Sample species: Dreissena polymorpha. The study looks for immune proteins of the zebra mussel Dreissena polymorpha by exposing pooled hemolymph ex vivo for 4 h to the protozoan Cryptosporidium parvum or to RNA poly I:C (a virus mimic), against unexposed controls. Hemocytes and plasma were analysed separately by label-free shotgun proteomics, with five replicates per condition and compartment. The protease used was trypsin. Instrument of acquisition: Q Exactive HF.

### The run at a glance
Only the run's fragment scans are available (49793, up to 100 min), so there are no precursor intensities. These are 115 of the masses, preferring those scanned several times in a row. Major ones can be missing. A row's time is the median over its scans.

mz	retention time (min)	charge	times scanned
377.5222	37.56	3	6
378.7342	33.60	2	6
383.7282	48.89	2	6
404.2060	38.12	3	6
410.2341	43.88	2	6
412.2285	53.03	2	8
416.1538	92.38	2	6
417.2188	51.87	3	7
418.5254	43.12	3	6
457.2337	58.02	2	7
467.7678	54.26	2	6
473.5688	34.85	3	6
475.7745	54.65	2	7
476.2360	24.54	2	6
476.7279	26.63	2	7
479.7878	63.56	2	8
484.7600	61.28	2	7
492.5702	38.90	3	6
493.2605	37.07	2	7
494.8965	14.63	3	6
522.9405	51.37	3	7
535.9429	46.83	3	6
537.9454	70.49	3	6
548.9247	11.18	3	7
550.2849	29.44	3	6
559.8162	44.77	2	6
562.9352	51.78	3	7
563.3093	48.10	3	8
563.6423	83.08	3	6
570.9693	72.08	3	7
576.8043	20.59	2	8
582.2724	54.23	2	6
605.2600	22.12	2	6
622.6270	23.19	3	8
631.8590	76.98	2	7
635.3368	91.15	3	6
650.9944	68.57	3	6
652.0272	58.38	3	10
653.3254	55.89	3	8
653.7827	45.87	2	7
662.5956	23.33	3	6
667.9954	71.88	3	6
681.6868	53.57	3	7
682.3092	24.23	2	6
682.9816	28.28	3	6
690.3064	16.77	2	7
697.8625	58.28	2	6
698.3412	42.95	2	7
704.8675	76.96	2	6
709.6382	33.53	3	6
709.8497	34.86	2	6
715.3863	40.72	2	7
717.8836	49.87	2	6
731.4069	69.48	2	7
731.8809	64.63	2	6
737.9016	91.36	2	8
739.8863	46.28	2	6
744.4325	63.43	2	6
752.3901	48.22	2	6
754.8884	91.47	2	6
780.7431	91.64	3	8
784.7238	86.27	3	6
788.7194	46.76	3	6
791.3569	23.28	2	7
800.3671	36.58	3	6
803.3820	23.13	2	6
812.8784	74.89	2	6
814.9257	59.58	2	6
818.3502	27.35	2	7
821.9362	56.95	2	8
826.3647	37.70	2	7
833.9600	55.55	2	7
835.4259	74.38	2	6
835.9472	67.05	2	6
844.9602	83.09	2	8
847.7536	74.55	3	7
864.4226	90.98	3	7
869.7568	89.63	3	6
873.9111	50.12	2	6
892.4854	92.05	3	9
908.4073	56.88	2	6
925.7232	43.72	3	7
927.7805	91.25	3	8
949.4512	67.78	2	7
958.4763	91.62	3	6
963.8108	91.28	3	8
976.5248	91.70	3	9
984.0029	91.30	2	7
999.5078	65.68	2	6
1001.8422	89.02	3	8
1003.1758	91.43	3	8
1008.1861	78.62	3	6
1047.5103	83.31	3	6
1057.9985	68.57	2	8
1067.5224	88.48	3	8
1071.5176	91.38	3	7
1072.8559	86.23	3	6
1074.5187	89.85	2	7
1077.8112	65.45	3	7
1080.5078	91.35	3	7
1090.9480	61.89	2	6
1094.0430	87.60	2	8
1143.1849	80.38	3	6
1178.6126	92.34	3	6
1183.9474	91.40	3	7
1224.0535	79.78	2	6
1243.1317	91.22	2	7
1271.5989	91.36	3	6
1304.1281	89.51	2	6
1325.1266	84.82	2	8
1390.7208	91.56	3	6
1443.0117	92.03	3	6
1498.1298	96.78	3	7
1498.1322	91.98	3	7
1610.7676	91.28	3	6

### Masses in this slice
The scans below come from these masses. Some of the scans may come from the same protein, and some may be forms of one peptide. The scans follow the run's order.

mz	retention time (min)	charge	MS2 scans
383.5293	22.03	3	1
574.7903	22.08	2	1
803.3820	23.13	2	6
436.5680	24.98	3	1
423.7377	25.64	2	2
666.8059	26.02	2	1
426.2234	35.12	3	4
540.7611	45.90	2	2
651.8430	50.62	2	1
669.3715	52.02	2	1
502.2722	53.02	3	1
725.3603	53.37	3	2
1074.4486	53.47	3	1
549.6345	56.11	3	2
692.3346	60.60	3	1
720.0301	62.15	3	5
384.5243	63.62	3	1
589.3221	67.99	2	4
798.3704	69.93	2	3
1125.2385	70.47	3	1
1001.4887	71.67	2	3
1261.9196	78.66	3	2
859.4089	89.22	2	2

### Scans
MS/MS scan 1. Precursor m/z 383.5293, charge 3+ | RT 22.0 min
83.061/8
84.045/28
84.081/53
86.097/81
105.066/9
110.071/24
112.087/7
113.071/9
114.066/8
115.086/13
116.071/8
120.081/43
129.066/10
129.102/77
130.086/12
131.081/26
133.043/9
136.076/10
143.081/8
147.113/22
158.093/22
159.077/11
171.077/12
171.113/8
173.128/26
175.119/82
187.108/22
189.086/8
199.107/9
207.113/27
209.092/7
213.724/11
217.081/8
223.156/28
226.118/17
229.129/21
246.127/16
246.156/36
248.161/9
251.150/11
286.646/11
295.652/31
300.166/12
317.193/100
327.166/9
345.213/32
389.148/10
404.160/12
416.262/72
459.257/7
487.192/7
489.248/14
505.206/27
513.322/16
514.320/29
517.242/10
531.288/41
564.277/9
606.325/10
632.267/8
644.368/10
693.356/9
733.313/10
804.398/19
Peptide: TDKC(+57.02)IDVAAR (99%)
Source protein: C-type lectin domain-containing protein (DPMN_160542, A0A9D4ENN9)
Peaks accounted for: y1 = 175.119, y2 = 246.156, y3 = 317.193, y4 = 416.262, y5 = 531.288, y6 = 644.368, y7 = 804.398, b2 = 217.081, b4 = 505.206, b6 = 733.313, y1-NH3 = 158.093, y2-NH3 = 229.129, y3-NH3 = 300.166, b3-H2O = 327.166, b4-H2O = 487.192, a2 = 189.086, int. AA-CO = 115.086, int. AA = 143.081, int. VA = 171.113, int. C(+57.02)ID = 389.148, int. DKC(+57.02) = 404.160, int. DKC(+57.02)I = 517.242, imm(K-NH3) = 84.081, imm(L/I) = 86.097, imm(R-NH3) = 112.087, imm(C(cam)) = 133.043

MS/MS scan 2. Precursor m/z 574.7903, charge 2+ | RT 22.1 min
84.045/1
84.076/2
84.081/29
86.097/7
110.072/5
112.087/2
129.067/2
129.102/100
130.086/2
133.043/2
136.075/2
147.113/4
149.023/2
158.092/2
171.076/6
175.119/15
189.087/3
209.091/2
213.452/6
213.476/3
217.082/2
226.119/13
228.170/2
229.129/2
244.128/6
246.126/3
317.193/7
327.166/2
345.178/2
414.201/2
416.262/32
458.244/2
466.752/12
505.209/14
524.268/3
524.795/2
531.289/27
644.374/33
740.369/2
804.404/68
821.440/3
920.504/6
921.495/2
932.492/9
Same neutral mass as scan 1, at another charge and at about the same time. Shared peaks include that scan's b2, b4, y1, y3, y4, y5, y6 and y7.
Peptide: TDKC(+57.02)IDVAAR (99%)
Source protein: C-type lectin domain-containing protein (DPMN_160542, A0A9D4ENN9)
Peaks accounted for: y1 = 175.119, y3 = 317.193, y4 = 416.262, y5 = 531.289, y6 = 644.374, y7 = 804.404, y8 = 932.492, y8++ = 466.752, y9++ = 524.268, b2 = 217.082, b3 = 345.178, b4 = 505.209, y1-NH3 = 158.092, y2-NH3 = 229.129, y8-NH3++ = 458.244, b3-H2O = 327.166, a2 = 189.087, int. DK = 244.128, imm(K-NH3) = 84.081, imm(L/I) = 86.097, imm(R-NH3) = 112.087, imm(C(cam)) = 133.043

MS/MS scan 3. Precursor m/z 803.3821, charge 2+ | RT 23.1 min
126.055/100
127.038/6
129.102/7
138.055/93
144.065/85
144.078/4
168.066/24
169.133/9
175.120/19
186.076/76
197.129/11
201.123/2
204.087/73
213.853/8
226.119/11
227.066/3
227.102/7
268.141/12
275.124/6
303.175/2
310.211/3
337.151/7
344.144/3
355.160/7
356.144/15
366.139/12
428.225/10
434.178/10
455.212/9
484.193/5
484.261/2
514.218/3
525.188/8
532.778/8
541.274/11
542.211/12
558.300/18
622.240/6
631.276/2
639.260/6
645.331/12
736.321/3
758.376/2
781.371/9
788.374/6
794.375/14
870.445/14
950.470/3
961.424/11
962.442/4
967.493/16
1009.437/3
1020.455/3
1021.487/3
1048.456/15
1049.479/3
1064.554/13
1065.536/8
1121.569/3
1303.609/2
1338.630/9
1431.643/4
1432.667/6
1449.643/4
Peptide: none found

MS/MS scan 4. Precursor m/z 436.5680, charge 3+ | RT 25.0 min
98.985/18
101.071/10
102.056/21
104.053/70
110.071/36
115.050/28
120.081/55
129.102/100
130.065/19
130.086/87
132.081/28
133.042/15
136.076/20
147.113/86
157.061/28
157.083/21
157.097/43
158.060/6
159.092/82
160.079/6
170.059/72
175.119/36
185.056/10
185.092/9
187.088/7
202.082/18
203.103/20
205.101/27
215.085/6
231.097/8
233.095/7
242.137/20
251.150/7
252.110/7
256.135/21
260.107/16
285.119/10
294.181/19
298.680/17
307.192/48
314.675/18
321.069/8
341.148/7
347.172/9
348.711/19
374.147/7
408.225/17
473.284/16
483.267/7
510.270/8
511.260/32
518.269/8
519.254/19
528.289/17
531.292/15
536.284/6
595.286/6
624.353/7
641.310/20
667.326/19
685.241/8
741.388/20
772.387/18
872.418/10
Peptide: KRNELMQNFK (98%)
Source protein: C-type lectin domain-containing protein (DPMN_160542, A0A9D4ENN9)
Peaks accounted for: y1 = 147.113, y2 = 294.181, y3 = 408.225, y4 = 536.284, y5 = 667.326, b4 = 528.289, y1-H2O = 129.102, y1-NH3 = 130.086, y4-H2O = 518.269, y4-NH3 = 519.254, b4-NH3 = 511.260, b4-NH3++ = 256.135, b5-NH3 = 624.353, int. MQN = 374.147, imm(Q) = 101.071, imm(E) = 102.056, imm(M) = 104.053, imm(F) = 120.081

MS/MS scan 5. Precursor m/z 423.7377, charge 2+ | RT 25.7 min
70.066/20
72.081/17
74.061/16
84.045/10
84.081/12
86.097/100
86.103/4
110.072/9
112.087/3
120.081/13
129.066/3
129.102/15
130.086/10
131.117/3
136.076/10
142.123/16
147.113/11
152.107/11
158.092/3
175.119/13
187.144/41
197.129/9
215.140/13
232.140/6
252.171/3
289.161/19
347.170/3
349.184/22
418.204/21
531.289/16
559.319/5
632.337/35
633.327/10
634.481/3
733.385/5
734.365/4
Peptide: LTTLENR (98%)
Source protein: C-type lectin domain-containing protein (DPMN_160542, A0A9D4ENN9)
Peaks accounted for: y1 = 175.119, y2 = 289.161, y3 = 418.204, y4 = 531.289, y5 = 632.337, y6 = 733.385, b2 = 215.140, y1-NH3 = 158.092, b2-H2O = 197.129, a2 = 187.144, imm(T) = 74.061, imm(E-H2O) = 84.045, imm(L/I) = 86.097, imm(R-NH3) = 112.087

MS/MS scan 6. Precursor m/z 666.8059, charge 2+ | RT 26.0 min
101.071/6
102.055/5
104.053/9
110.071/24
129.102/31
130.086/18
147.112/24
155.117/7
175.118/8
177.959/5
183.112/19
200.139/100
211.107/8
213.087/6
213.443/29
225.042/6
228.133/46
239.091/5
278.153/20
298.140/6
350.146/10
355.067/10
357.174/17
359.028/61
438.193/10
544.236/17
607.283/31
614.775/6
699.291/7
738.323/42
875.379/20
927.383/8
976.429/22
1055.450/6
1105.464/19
Peptide: NLETHMSNQMK (99%)
Source protein: C-type lectin domain-containing protein (DPMN_160542, A0A9D4ENN9)
Peaks accounted for: y1 = 147.112, y2 = 278.153, y5 = 607.283, y6 = 738.323, y7 = 875.379, y7++ = 438.193, y8 = 976.429, y9 = 1105.464, b2 = 228.133, b3 = 357.174, b5++ = 298.140, b8 = 927.383, b9 = 1055.450, y1-H2O = 129.102, y1-NH3 = 130.086, y9-H2O++ = 544.236, b2-NH3 = 211.107, a2 = 200.139, imm(Q) = 101.071, imm(E) = 102.055, imm(M) = 104.053, imm(H) = 110.071

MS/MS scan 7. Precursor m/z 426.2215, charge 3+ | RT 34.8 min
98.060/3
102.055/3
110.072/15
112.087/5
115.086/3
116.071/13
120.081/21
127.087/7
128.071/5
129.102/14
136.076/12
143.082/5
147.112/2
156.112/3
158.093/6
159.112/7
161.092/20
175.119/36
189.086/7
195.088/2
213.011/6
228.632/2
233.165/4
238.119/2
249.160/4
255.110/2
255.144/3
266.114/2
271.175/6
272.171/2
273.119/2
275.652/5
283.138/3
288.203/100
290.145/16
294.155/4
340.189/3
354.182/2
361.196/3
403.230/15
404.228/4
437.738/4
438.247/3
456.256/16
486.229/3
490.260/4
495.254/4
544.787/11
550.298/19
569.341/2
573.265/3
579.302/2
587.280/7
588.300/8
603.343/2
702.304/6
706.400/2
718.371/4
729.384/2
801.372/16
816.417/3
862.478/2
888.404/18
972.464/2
Peptide: TSVDRDISDIR (99%)
Source protein: C-type lectin domain-containing protein (DPMN_160542, A0A9D4ENN9)
Peaks accounted for: y1 = 175.119, y2 = 288.203, y3 = 403.230, y4 = 490.260, y5 = 603.343, y6 = 718.371, y7++ = 437.738, y8++ = 495.254, y9++ = 544.787, y10++ = 588.300, b2 = 189.086, y1-NH3 = 158.093, y2-NH3 = 271.175, y8-NH3 = 972.464, y10-H2O++ = 579.302, b9-H2O++ = 486.229, a2 = 161.092, imm(R-NH3) = 112.087

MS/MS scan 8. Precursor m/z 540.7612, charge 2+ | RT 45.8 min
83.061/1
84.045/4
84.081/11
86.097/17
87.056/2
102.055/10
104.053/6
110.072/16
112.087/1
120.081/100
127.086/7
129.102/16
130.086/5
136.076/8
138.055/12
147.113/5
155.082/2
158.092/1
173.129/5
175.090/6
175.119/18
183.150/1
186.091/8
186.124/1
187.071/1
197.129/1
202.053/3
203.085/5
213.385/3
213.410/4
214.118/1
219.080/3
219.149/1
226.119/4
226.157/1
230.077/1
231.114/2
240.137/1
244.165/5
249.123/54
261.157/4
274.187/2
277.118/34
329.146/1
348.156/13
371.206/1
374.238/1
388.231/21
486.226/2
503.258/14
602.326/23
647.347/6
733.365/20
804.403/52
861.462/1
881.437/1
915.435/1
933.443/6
Peptide: FEAMVDNVR (75%)
Peaks accounted for: y1 = 175.119, y2 = 274.187, y3 = 388.231, y4 = 503.258, y5 = 602.326, y6 = 733.365, y7 = 804.403, y8 = 933.443, b2 = 277.118, b3 = 348.156, y1-NH3 = 158.092, y3-NH3 = 371.206, y4-NH3 = 486.226, y8-H2O = 915.435, a2 = 249.123, int. AM-CO = 175.090, int. NV-CO = 186.124, int. AM = 203.085, int. NV = 214.118, int. DN = 230.077, int. MV = 231.114, int. VDN = 329.146, imm(E-H2O) = 84.045, imm(N) = 87.056, imm(E) = 102.055, imm(M) = 104.053, imm(R-NH3) = 112.087, imm(F) = 120.081

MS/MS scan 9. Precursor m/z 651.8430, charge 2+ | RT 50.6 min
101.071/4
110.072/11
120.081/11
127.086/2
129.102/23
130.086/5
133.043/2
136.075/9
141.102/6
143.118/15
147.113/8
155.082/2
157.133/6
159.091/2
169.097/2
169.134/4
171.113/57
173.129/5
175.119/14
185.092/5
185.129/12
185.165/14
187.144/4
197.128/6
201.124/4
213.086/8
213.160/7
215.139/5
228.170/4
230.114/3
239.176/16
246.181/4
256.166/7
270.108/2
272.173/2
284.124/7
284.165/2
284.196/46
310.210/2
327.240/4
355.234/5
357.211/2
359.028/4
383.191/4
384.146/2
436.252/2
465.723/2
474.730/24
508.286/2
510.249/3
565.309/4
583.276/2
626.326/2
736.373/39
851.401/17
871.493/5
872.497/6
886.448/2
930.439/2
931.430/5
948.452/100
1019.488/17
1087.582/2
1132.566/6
Peptide: VALAPDGNGGLYR (99%)
Source protein: UDP-N-acetylglucosamine diphosphorylase (DPMN_012763, A0A9D4N328)
Peaks accounted for: y1 = 175.119, y4 = 508.286, y5 = 565.309, y7 = 736.373, y8 = 851.401, y9 = 948.452, y9++ = 474.730, y10 = 1019.488, y10++ = 510.249, y11 = 1132.566, b2 = 171.113, b3 = 284.196, b4 = 355.234, y9-H2O = 930.439, y9-NH3 = 931.430, y9-H2O++ = 465.723, a2 = 143.118, a4 = 327.240, int. AP-CO = 141.102, int. AL-CO = 157.133, int. AP = 169.097, int. PD-CO = 185.092, int. AL = 185.129, int. PD = 213.086, int. ALA = 256.166, int. PDG = 270.108, int. APD = 284.124, imm(Y) = 136.075

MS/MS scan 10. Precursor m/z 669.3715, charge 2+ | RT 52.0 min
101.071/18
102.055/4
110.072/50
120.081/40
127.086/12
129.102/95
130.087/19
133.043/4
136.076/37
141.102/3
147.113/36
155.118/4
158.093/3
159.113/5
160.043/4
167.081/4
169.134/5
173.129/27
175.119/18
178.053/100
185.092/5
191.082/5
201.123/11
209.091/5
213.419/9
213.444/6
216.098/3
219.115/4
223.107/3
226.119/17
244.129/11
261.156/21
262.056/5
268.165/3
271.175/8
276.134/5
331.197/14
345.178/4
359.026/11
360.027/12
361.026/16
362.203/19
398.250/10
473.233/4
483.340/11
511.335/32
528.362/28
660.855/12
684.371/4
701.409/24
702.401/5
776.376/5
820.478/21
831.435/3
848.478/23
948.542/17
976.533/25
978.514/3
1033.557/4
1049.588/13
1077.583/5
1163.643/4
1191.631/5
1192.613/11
Peptide: RLGAIW(+3.99)FQTNK (90%)
Source protein: Jacalin-type lectin domain-containing protein (DPMN_032081, A0A9D4M163)
Peaks accounted for: y1 = 147.113, y2 = 261.156, y3 = 362.203, b4 = 398.250, b5 = 511.335, b6 = 701.409, b7 = 848.478, b8 = 976.533, b9 = 1077.583, b10 = 1191.631, y1-H2O = 129.102, y1-NH3 = 130.087, y2-NH3 = 244.129, y3-NH3 = 345.178, y4-NH3 = 473.233, a5 = 483.340, a7 = 820.478, a8 = 948.542, a9 = 1049.588, p-NH3++ = 660.855, imm(Q) = 101.071, imm(F) = 120.081

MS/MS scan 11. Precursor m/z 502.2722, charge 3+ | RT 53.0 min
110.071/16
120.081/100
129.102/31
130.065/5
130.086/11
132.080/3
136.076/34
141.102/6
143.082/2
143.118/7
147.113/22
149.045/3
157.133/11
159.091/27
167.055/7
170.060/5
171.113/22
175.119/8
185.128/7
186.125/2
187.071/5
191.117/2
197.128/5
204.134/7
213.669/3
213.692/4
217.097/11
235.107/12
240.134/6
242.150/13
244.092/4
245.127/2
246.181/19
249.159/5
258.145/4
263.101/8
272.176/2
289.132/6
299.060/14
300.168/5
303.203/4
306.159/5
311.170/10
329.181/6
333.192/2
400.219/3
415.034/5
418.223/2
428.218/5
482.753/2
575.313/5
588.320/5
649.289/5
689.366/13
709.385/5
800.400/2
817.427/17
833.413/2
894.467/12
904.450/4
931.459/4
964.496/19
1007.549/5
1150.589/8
Peptide: LGAIWFQTNK(+57.02)NR (70%)
Source protein: Jacalin-type lectin domain-containing protein (DPMN_032081, A0A9D4M163), if the peptide is right
Peaks accounted for: y1 = 175.119, y4 = 588.320, y5 = 689.366, y6 = 817.427, y7 = 964.496, y7++ = 482.753, b2 = 171.113, b3 = 242.150, y6-NH3 = 800.400, a2 = 143.118, int. AI-CO = 157.133, int. AI = 185.128, int. IW-CO = 272.176, int. IW = 300.168, imm(F) = 120.081, imm(W) = 159.091

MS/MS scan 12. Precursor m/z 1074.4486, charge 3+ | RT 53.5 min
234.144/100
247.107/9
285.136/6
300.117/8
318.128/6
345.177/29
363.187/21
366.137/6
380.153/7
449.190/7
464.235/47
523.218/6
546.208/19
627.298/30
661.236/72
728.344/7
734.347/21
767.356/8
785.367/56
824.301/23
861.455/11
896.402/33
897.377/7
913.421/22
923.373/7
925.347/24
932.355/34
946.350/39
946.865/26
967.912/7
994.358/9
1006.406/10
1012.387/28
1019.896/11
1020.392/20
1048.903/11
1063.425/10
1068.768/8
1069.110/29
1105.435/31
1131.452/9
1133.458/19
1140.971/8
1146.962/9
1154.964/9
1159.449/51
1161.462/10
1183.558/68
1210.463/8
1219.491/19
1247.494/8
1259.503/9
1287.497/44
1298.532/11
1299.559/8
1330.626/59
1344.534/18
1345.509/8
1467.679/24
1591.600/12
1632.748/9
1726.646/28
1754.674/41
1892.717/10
Peptide: NC(+57.02)RDDYTSFQGSC(+57.02)YHFGNVQGTYTESK (99%)
Source protein: C-type lectin domain-containing protein (DPMN_160542, A0A9D4ENN9)
Peaks accounted for: y2 = 234.144, y3 = 363.187, y4 = 464.235, y5 = 627.298, y6 = 728.344, y7 = 785.367, y8 = 913.421, y11 = 1183.558, y12 = 1330.626, y13 = 1467.679, y13++ = 734.347, y17++ = 967.912, b4 = 546.208, b5 = 661.236, b6 = 824.301, b7 = 925.347, b8 = 1012.387, b9 = 1159.449, b10 = 1287.497, b11 = 1344.534, b13 = 1591.600, b14 = 1754.674, b15++ = 946.350, b16++ = 1019.896, b18++ = 1105.435, b19++ = 1154.964, b21++ = 1247.494, y3-H2O = 345.177, y7-H2O = 767.356, y8-NH3 = 896.402, b8-H2O = 994.358, b20-NH3++ = 1210.463, a9 = 1131.452, a10 = 1259.503, p-NH3+++ = 1068.768, int. HF = 285.136, int. TES-H2O = 300.117, int. TES = 318.128, b16++ isotope = 1020.392

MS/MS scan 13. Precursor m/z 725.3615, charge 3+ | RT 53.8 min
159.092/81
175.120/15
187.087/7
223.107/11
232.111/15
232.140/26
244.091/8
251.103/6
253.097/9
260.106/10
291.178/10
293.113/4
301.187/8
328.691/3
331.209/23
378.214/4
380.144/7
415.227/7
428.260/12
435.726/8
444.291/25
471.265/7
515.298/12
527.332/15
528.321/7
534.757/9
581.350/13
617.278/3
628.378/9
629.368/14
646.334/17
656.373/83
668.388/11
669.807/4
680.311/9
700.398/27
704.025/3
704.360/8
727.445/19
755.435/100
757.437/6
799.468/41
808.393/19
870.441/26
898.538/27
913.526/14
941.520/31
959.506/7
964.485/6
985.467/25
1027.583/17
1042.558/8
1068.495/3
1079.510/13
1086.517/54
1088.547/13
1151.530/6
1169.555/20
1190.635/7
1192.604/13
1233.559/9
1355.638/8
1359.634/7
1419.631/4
Peptide: RITGVEVWM(+15.99)TDDSSHLVGR (99%)
Source protein: Jacalin-type lectin domain-containing protein (DPMN_032081, A0A9D4M163)
Peaks accounted for: y1 = 175.120, y2 = 232.140, y3 = 331.209, y4 = 444.291, y5 = 581.350, y5++ = 291.178, y6 = 668.388, y7++ = 378.214, y8 = 870.441, y8++ = 435.726, y9 = 985.467, y10 = 1086.517, y11 = 1233.559, y11++ = 617.278, b4 = 428.260, b5 = 527.332, b6 = 656.373, b6++ = 328.691, b7 = 755.435, b8 = 941.520, b8++ = 471.265, b9 = 1088.547, b12 = 1419.631, y10-H2O = 1068.495, y10-H2O++ = 534.757, y11-CH4SO = 1169.555, y12-CH4SO = 1355.638, a6 = 628.378, a7 = 727.445, a8 = 913.526, p-CH4SO+++ = 704.025, imm(W) = 159.092, p-CH4SO+++ isotope = 704.360

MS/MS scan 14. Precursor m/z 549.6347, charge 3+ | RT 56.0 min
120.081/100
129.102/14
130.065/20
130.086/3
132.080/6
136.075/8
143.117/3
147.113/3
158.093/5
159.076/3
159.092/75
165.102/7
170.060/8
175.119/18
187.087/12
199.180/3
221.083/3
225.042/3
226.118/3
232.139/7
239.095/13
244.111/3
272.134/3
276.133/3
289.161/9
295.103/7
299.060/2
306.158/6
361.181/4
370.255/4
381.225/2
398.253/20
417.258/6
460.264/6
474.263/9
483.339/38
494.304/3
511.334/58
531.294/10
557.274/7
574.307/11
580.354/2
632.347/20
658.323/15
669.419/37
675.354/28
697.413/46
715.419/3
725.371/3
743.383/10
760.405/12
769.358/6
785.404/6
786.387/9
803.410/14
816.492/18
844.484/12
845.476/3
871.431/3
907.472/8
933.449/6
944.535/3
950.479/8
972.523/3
Peptide: RLGAIWFQTNK(+43.01)NR (90%)
Source protein: Jacalin-type lectin domain-containing protein (DPMN_032081, A0A9D4M163)
Peaks accounted for: y1 = 175.119, y2 = 289.161, y3 = 460.264, y4 = 574.307, y5 = 675.354, y6 = 803.410, y7 = 950.479, b4 = 398.253, b5 = 511.334, b6 = 697.413, b7 = 844.484, y1-NH3 = 158.093, y2-NH3 = 272.134, y4-NH3 = 557.274, y5-NH3 = 658.323, y6-H2O = 785.404, y6-NH3 = 786.387, y7-NH3 = 933.449, b4-NH3 = 381.225, b5-NH3 = 494.304, a4 = 370.255, a5 = 483.339, a6 = 669.419, a7 = 816.492, int. FQ = 276.133, imm(F) = 120.081, imm(W) = 159.092

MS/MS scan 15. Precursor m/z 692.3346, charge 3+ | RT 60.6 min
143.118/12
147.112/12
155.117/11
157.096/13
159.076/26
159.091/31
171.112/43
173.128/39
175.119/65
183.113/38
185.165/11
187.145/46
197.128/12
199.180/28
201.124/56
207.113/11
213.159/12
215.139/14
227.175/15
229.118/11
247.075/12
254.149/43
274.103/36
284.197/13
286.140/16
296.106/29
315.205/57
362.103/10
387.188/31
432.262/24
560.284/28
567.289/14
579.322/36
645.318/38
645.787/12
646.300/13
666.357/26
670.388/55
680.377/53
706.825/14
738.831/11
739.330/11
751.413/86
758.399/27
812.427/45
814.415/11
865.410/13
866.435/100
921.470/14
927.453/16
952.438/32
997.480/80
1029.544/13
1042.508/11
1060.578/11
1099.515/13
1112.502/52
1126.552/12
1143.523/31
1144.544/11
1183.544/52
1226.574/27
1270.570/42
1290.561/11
Peptide: ITGVEVWM(+15.99)TDDSSH(+57.02)LVGR (35%)
Source protein: Jacalin-type lectin domain-containing protein (DPMN_032081, A0A9D4M163), if the peptide is right
Peaks accounted for: y1 = 175.119, y7 = 812.427, y8 = 927.453, y9 = 1042.508, y10 = 1143.523, y11 = 1290.561, y11++ = 645.787, y12++ = 738.831, b2 = 215.139, y11-CH4SO = 1226.574, y12-CH4SO++ = 706.825, b2-H2O = 197.128, b3-H2O = 254.149, a2 = 187.145, imm(W) = 159.091, y12++ isotope = 739.330

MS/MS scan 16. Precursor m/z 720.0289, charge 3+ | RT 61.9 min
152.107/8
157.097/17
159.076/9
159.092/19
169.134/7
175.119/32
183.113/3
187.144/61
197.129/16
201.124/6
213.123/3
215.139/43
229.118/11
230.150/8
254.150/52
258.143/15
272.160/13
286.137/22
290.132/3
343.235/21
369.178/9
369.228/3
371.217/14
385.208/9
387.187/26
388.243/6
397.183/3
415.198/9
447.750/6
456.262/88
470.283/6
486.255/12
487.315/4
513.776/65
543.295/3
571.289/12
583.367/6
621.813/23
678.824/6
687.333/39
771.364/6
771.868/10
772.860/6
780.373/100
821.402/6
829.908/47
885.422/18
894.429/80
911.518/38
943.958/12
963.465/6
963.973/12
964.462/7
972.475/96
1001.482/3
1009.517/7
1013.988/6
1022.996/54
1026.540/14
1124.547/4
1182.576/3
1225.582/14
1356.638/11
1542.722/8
Peptide: ITGVEVWMTDDSSHLVGRR (99%)
Source protein: Jacalin-type lectin domain-containing protein (DPMN_032081, A0A9D4M163)
Peaks accounted for: y1 = 175.119, y3 = 388.243, y4 = 487.315, y6++ = 369.228, y8 = 911.518, y8++ = 456.262, y9 = 1026.540, y9++ = 513.776, y10++ = 571.289, y11++ = 621.813, y12++ = 687.333, y13++ = 780.373, y14++ = 829.908, y15++ = 894.429, y16++ = 943.958, y17++ = 972.475, y18++ = 1022.996, b2 = 215.139, b3 = 272.160, y3-NH3 = 371.217, y4-NH3 = 470.283, y5-NH3 = 583.367, y8-NH3++ = 447.750, y9-NH3 = 1009.517, y10-NH3 = 1124.547, y11-NH3 = 1225.582, y12-NH3 = 1356.638, y12-NH3++ = 678.824, y13-NH3 = 1542.722, y13-H2O++ = 771.364, y14-NH3++ = 821.402, y15-H2O++ = 885.422, y17-H2O++ = 963.465, y18-H2O++ = 1013.988, b2-H2O = 197.129, b3-H2O = 254.150, a2 = 187.144, int. GV = 157.097, int. TG = 159.076, int. VE-CO = 201.124, int. VE = 229.118, int. TGV = 258.143, int. GVEV = 385.208, int. TGVE = 387.187, int. EVW = 415.198, imm(W) = 159.092, y13-H2O++ isotope = 771.868, y17-H2O++ isotope = 963.973

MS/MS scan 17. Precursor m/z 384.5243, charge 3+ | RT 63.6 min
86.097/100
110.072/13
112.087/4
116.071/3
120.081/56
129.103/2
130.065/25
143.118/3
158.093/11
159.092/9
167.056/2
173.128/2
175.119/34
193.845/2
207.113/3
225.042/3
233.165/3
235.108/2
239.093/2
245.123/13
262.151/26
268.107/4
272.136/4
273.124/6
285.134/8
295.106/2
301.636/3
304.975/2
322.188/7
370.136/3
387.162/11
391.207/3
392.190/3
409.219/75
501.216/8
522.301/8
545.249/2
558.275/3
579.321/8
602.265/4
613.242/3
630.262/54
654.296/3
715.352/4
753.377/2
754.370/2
Peptide: N(+0.98)RDWGIFSR (99%)
Source protein: Jacalin-type lectin domain-containing protein (DPMN_032081, A0A9D4M163)
Peaks accounted for: y1 = 175.119, y2 = 262.151, y3 = 409.219, y4 = 522.301, y5 = 579.321, b2 = 272.136, b3 = 387.162, b5 = 630.262, y1-NH3 = 158.093, y2-NH3 = 245.123, y3-H2O = 391.207, y3-NH3 = 392.190, b3-NH3 = 370.136, b5-NH3 = 613.242, a5 = 602.265, int. FS-CO = 207.113, int. FS = 235.108, imm(L/I) = 86.097, imm(R-NH3) = 112.087, imm(F) = 120.081, imm(W) = 159.092

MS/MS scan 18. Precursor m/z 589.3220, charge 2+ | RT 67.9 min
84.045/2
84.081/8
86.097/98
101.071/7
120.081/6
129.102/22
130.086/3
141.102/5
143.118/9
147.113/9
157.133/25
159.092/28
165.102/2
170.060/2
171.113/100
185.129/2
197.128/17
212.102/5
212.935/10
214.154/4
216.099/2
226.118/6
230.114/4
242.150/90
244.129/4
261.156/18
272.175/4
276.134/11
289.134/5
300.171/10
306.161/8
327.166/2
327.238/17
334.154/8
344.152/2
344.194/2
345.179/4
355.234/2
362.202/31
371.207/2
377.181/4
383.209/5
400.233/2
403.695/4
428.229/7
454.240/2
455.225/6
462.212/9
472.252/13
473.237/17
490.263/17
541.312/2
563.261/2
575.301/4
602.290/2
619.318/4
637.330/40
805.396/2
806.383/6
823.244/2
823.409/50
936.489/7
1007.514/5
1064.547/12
Relative to scan 10, this peptide measures about 160.10 Da lighter. Recurring here: scan 10's y1, y2 and y3. Shifted by that mass: that scan's b6 to 541.312 (b5 here).
Peptide: LGAIWFQTNK (99%)
Source protein: Jacalin-type lectin domain-containing protein (DPMN_032081, A0A9D4M163)
Peaks accounted for: y1 = 147.113, y2 = 261.156, y3 = 362.202, y4 = 490.263, y5 = 637.330, y6 = 823.409, y7 = 936.489, y9 = 1064.547, b2 = 171.113, b3 = 242.150, b4 = 355.234, b5 = 541.312, y1-H2O = 129.102, y1-NH3 = 130.086, y2-NH3 = 244.129, y3-H2O = 344.194, y3-NH3 = 345.179, y4-H2O = 472.252, y4-NH3 = 473.237, y5-H2O = 619.318, y6-H2O = 805.396, y6-NH3 = 806.383, y6-NH3++ = 403.695, a2 = 143.118, a3 = 214.154, a4 = 327.238, int. AI-CO = 157.133, int. AI = 185.129, int. QT-H2O = 212.102, int. TN = 216.099, int. QT = 230.114, int. IW-CO = 272.175, int. FQ = 276.134, int. IW = 300.171, int. WF-CO = 306.161, int. WF = 334.154, int. AIW = 371.207, int. FQT = 377.181, int. GAIW = 428.229, int. WFQ = 462.212, int. WFQT = 563.261, int. IWFQ = 575.301, imm(Q-NH3) = 84.045, imm(K-NH3) = 84.081, imm(L/I) = 86.097, imm(Q) = 101.071, imm(F) = 120.081, imm(W) = 159.092

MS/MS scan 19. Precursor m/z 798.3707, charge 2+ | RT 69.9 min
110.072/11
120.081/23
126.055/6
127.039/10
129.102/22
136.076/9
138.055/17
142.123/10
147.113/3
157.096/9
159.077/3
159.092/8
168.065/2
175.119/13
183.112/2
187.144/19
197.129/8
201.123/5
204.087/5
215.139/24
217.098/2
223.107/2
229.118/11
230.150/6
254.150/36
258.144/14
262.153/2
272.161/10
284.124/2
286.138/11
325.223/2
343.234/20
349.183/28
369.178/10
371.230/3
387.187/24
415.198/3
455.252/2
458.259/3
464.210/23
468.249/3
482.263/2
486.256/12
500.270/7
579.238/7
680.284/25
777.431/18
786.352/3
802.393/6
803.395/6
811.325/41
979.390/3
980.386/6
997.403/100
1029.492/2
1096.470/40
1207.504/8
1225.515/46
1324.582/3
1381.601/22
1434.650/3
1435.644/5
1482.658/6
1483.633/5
Peptide: ITGVEVWMTDDSSR (99%)
Source protein: a variant or close relative of Jacalin-type lectin domain-containing protein (DPMN_032081, A0A9D4M163)
Peaks accounted for: y1 = 175.119, y2 = 262.153, y3 = 349.183, y4 = 464.210, y5 = 579.238, y6 = 680.284, y7 = 811.325, y8 = 997.403, y9 = 1096.470, y10 = 1225.515, y11 = 1324.582, y12 = 1381.601, y13 = 1482.658, b2 = 215.139, b3 = 272.161, b4 = 371.230, b5 = 500.270, y8-H2O = 979.390, y8-NH3 = 980.386, y10-H2O = 1207.504, b2-H2O = 197.129, b3-H2O = 254.150, b5-H2O = 482.263, a2 = 187.144, a4 = 343.234, int. GV-CO = 129.102, int. GV = 157.096, int. TG = 159.077, int. VE-CO = 201.123, int. VE = 229.118, int. TGV = 258.144, int. GVE = 286.138, int. TGVE = 387.187, int. EVW = 415.198, imm(W) = 159.092

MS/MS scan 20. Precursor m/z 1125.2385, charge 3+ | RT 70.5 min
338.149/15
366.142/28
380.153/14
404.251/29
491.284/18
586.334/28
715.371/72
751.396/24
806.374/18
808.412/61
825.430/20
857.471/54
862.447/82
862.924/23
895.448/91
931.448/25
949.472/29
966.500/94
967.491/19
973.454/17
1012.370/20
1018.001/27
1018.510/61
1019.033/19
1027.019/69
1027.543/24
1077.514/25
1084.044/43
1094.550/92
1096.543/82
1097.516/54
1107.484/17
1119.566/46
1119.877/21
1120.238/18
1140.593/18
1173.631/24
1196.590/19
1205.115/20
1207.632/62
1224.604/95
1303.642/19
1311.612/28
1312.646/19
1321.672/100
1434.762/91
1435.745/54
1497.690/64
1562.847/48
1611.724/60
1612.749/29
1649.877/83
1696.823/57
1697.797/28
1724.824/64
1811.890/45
Peptide: RTGSLAEFSFQSGENISKLNIQASGPYSSVAK (99%)
Source protein: Jacalin-type lectin domain-containing protein (DPMN_032081, A0A9D4M163)
Peaks accounted for: y4 = 404.251, y5 = 491.284, y7 = 751.396, y8 = 808.412, y9 = 895.448, y10 = 966.500, y11 = 1094.550, y12 = 1207.632, y13 = 1321.672, y14 = 1434.762, y15 = 1562.847, y16 = 1649.877, y16++ = 825.430, b6 = 586.334, b7 = 715.371, b8 = 862.447, b9 = 949.472, b10 = 1096.543, b11 = 1224.604, b12 = 1311.612, b14 = 1497.690, b15 = 1611.724, b15++ = 806.374, b16 = 1724.824, b16++ = 862.924, b17 = 1811.890, b19++ = 1027.019, b20++ = 1084.044, b21++ = 1140.593, y11-NH3 = 1077.514, y13-H2O = 1303.642, b9-H2O = 931.448, b19-H2O++ = 1018.001, b19-NH3++ = 1018.510, a16 = 1696.823, p-NH3+++ = 1119.566

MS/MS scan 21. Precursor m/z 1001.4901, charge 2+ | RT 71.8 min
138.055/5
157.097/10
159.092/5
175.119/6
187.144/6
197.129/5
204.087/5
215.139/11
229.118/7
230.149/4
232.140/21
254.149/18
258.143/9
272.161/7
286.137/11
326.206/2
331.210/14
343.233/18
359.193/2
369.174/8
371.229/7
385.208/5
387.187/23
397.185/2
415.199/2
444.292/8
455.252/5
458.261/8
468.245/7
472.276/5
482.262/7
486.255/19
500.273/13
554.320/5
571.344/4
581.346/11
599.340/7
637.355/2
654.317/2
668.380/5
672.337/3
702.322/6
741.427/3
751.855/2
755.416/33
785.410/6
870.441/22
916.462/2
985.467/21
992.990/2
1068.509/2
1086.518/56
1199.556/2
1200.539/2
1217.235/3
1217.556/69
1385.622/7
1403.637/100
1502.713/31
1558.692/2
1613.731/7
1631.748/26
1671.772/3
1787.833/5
Relative to scan 16, the neutral mass is about 156.10 Da lighter. Shared peaks include scan 16's b2, b3 and y1. Moved by the same mass, divided by the ion's charge: that scan's y3 to 232.140 (y2 here), y4 to 331.210 (y3 here), y8 to 755.416 (y7 here), y9 to 870.441 (y8 here), y13++ to 702.322 (y12++ here).
Peptide: ITGVEVWMTDDSSHLVGR (99%)
Source protein: Jacalin-type lectin domain-containing protein (DPMN_032081, A0A9D4M163)
Peaks accounted for: y1 = 175.119, y2 = 232.140, y3 = 331.210, y4 = 444.292, y5 = 581.346, y6 = 668.380, y7 = 755.416, y8 = 870.441, y9 = 985.467, y10 = 1086.518, y11 = 1217.556, y12 = 1403.637, y12++ = 702.322, y13 = 1502.713, y13++ = 751.855, y14 = 1631.748, y16 = 1787.833, b2 = 215.139, b3 = 272.161, b4 = 371.229, b5 = 500.273, b6 = 599.340, b8 = 916.462, b14 = 1558.692, b15 = 1671.772, y10-H2O = 1068.509, y11-H2O = 1199.556, y11-NH3 = 1200.539, y12-H2O = 1385.622, y14-H2O = 1613.731, b2-H2O = 197.129, b3-H2O = 254.149, b5-H2O = 482.262, a2 = 187.144, a4 = 343.233, a5 = 472.276, a6 = 571.344, int. GV = 157.097, int. VE = 229.118, int. TGV = 258.143, int. GVEV = 385.208, int. TGVE = 387.187, int. EVW-H2O = 397.185, int. EVW = 415.199, imm(W) = 159.092

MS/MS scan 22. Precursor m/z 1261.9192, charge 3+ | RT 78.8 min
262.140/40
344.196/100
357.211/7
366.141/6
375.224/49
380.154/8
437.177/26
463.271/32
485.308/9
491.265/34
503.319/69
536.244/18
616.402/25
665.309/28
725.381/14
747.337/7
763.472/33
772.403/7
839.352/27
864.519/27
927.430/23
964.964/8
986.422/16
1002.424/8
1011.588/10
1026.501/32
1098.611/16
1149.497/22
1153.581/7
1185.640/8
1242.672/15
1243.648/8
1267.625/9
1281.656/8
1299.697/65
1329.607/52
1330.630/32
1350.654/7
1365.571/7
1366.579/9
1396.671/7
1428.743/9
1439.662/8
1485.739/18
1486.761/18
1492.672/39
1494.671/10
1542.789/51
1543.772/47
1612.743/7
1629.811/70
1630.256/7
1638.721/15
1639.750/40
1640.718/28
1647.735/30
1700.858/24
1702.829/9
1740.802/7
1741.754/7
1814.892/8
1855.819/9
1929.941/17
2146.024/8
Peptide: PFVFPHSDVSTDYFTDNNASGGEGGSSFTFIKIDK (99%)
Source protein: Jacalin-type lectin domain-containing protein (DPMN_032081, A0A9D4M163)
Peaks accounted for: y2 = 262.140, y3 = 375.224, y4 = 503.319, y5 = 616.402, y6 = 763.472, y7 = 864.519, y8 = 1011.588, y9 = 1098.611, y10 = 1185.640, y11 = 1242.672, y12 = 1299.697, y13 = 1428.743, y14 = 1485.739, y15 = 1542.789, y16 = 1629.811, y17 = 1700.858, y18 = 1814.892, y19++ = 964.964, b3 = 344.196, b4 = 491.265, b6 = 725.381, b8 = 927.430, b9 = 1026.501, b12 = 1329.607, b12++ = 665.309, b13 = 1492.672, b14 = 1639.750, b15 = 1740.802, b16 = 1855.819, y3-H2O = 357.211, y4-H2O = 485.308, y31-NH3++ = 1638.721, a4 = 463.271, int. PHSD = 437.177, int. PHSDV = 536.244

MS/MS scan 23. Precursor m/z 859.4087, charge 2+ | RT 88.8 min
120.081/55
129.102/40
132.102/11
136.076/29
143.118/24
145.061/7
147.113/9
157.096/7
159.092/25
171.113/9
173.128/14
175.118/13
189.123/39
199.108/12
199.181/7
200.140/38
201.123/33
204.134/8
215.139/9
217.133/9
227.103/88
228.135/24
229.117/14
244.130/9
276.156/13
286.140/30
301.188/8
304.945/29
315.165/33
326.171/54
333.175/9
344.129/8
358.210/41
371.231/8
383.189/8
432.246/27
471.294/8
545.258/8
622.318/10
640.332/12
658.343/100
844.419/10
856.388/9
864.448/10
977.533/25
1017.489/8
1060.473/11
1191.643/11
Peptide: NLTEDGPFWPEVGSGI (99%)
Source protein: Jacalin-type lectin domain-containing protein (DPMN_032081, A0A9D4M163)
Peaks accounted for: y1 = 132.102, y2 = 189.123, y3 = 276.156, y4 = 333.175, y5 = 432.246, y7 = 658.343, y8 = 844.419, b2 = 228.135, b9 = 1060.473, y2-H2O = 171.113, y4-H2O = 315.165, y7-H2O = 640.332, b8-H2O = 856.388, a2 = 200.140, a3 = 301.188, int. VG-CO = 129.102, int. GS = 145.061, int. VG = 157.096, int. PE-CO = 199.108, int. EV-CO = 201.123, int. LT = 215.139, int. PE = 227.103, int. EV = 229.117, int. VGS = 244.130, int. EVG = 286.140, int. PEV = 326.171, imm(F) = 120.081, imm(W) = 159.092

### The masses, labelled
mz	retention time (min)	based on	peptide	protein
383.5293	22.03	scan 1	TDKC(+57.02)IDVAAR	C-type lectin domain-containing protein (A0A9D4ENN9)
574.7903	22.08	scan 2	TDKC(+57.02)IDVAAR	C-type lectin domain-containing protein (A0A9D4ENN9)
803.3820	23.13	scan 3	unknown	-
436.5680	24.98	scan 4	KRNELMQNFK	C-type lectin domain-containing protein (A0A9D4ENN9)
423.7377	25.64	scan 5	LTTLENR	C-type lectin domain-containing protein (A0A9D4ENN9)
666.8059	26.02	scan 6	NLETHMSNQMK	C-type lectin domain-containing protein (A0A9D4ENN9)
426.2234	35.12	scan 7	TSVDRDISDIR	C-type lectin domain-containing protein (A0A9D4ENN9)
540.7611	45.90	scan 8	FEAMVDNVR (uncertain)	-
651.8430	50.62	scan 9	VALAPDGNGGLYR	UDP-N-acetylglucosamine diphosphorylase (A0A9D4N328)
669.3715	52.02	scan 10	RLGAIW(+3.99)FQTNK	Jacalin-type lectin domain-containing protein (A0A9D4M163)
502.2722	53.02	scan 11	LGAIWFQTNK(+57.02)NR (uncertain)	Jacalin-type lectin domain-containing protein (A0A9D4M163), if the peptide is right
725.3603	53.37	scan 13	RITGVEVWM(+15.99)TDDSSHLVGR	Jacalin-type lectin domain-containing protein (A0A9D4M163)
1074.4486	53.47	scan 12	NC(+57.02)RDDYTSFQGSC(+57.02)YHFGNVQGTYTESK	C-type lectin domain-containing protein (A0A9D4ENN9)
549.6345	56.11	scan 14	RLGAIWFQTNK(+43.01)NR	Jacalin-type lectin domain-containing protein (A0A9D4M163)
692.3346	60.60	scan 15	ITGVEVWM(+15.99)TDDSSH(+57.02)LVGR (only a guess)	Jacalin-type lectin domain-containing protein (A0A9D4M163), if the peptide is right
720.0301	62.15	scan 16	ITGVEVWMTDDSSHLVGRR	Jacalin-type lectin domain-containing protein (A0A9D4M163)
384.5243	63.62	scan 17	N(+0.98)RDWGIFSR	Jacalin-type lectin domain-containing protein (A0A9D4M163)
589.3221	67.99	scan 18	LGAIWFQTNK	Jacalin-type lectin domain-containing protein (A0A9D4M163)
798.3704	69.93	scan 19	ITGVEVWMTDDSSR	a variant or close relative of Jacalin-type lectin domain-containing protein (A0A9D4M163)
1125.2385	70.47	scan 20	RTGSLAEFSFQSGENISKLNIQASGPYSSVAK	Jacalin-type lectin domain-containing protein (A0A9D4M163)
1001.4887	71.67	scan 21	ITGVEVWMTDDSSHLVGR	Jacalin-type lectin domain-containing protein (A0A9D4M163)
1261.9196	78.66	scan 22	PFVFPHSDVSTDYFTDNNASGGEGGSSFTFIKIDK	Jacalin-type lectin domain-containing protein (A0A9D4M163)
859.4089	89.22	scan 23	NLTEDGPFWPEVGSGI	Jacalin-type lectin domain-containing protein (A0A9D4M163)

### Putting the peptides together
- Scans 1, 2, 4, 5, 6, 7 and 12: 6 peptides of C-type lectin domain-containing protein (DPMN_160542, A0A9D4ENN9). These scans cover residues 40-50, 102-108, 218-227, 265-275 and 323-359 of its 459 residues.
- Scans 10, 13, 14, 16, 17, 18, 19, 20, 21, 22 and 23: 11 peptides of Jacalin-type lectin domain-containing protein (DPMN_032081, A0A9D4M163) or of its close relatives. Scans 11 and 15 may belong here too.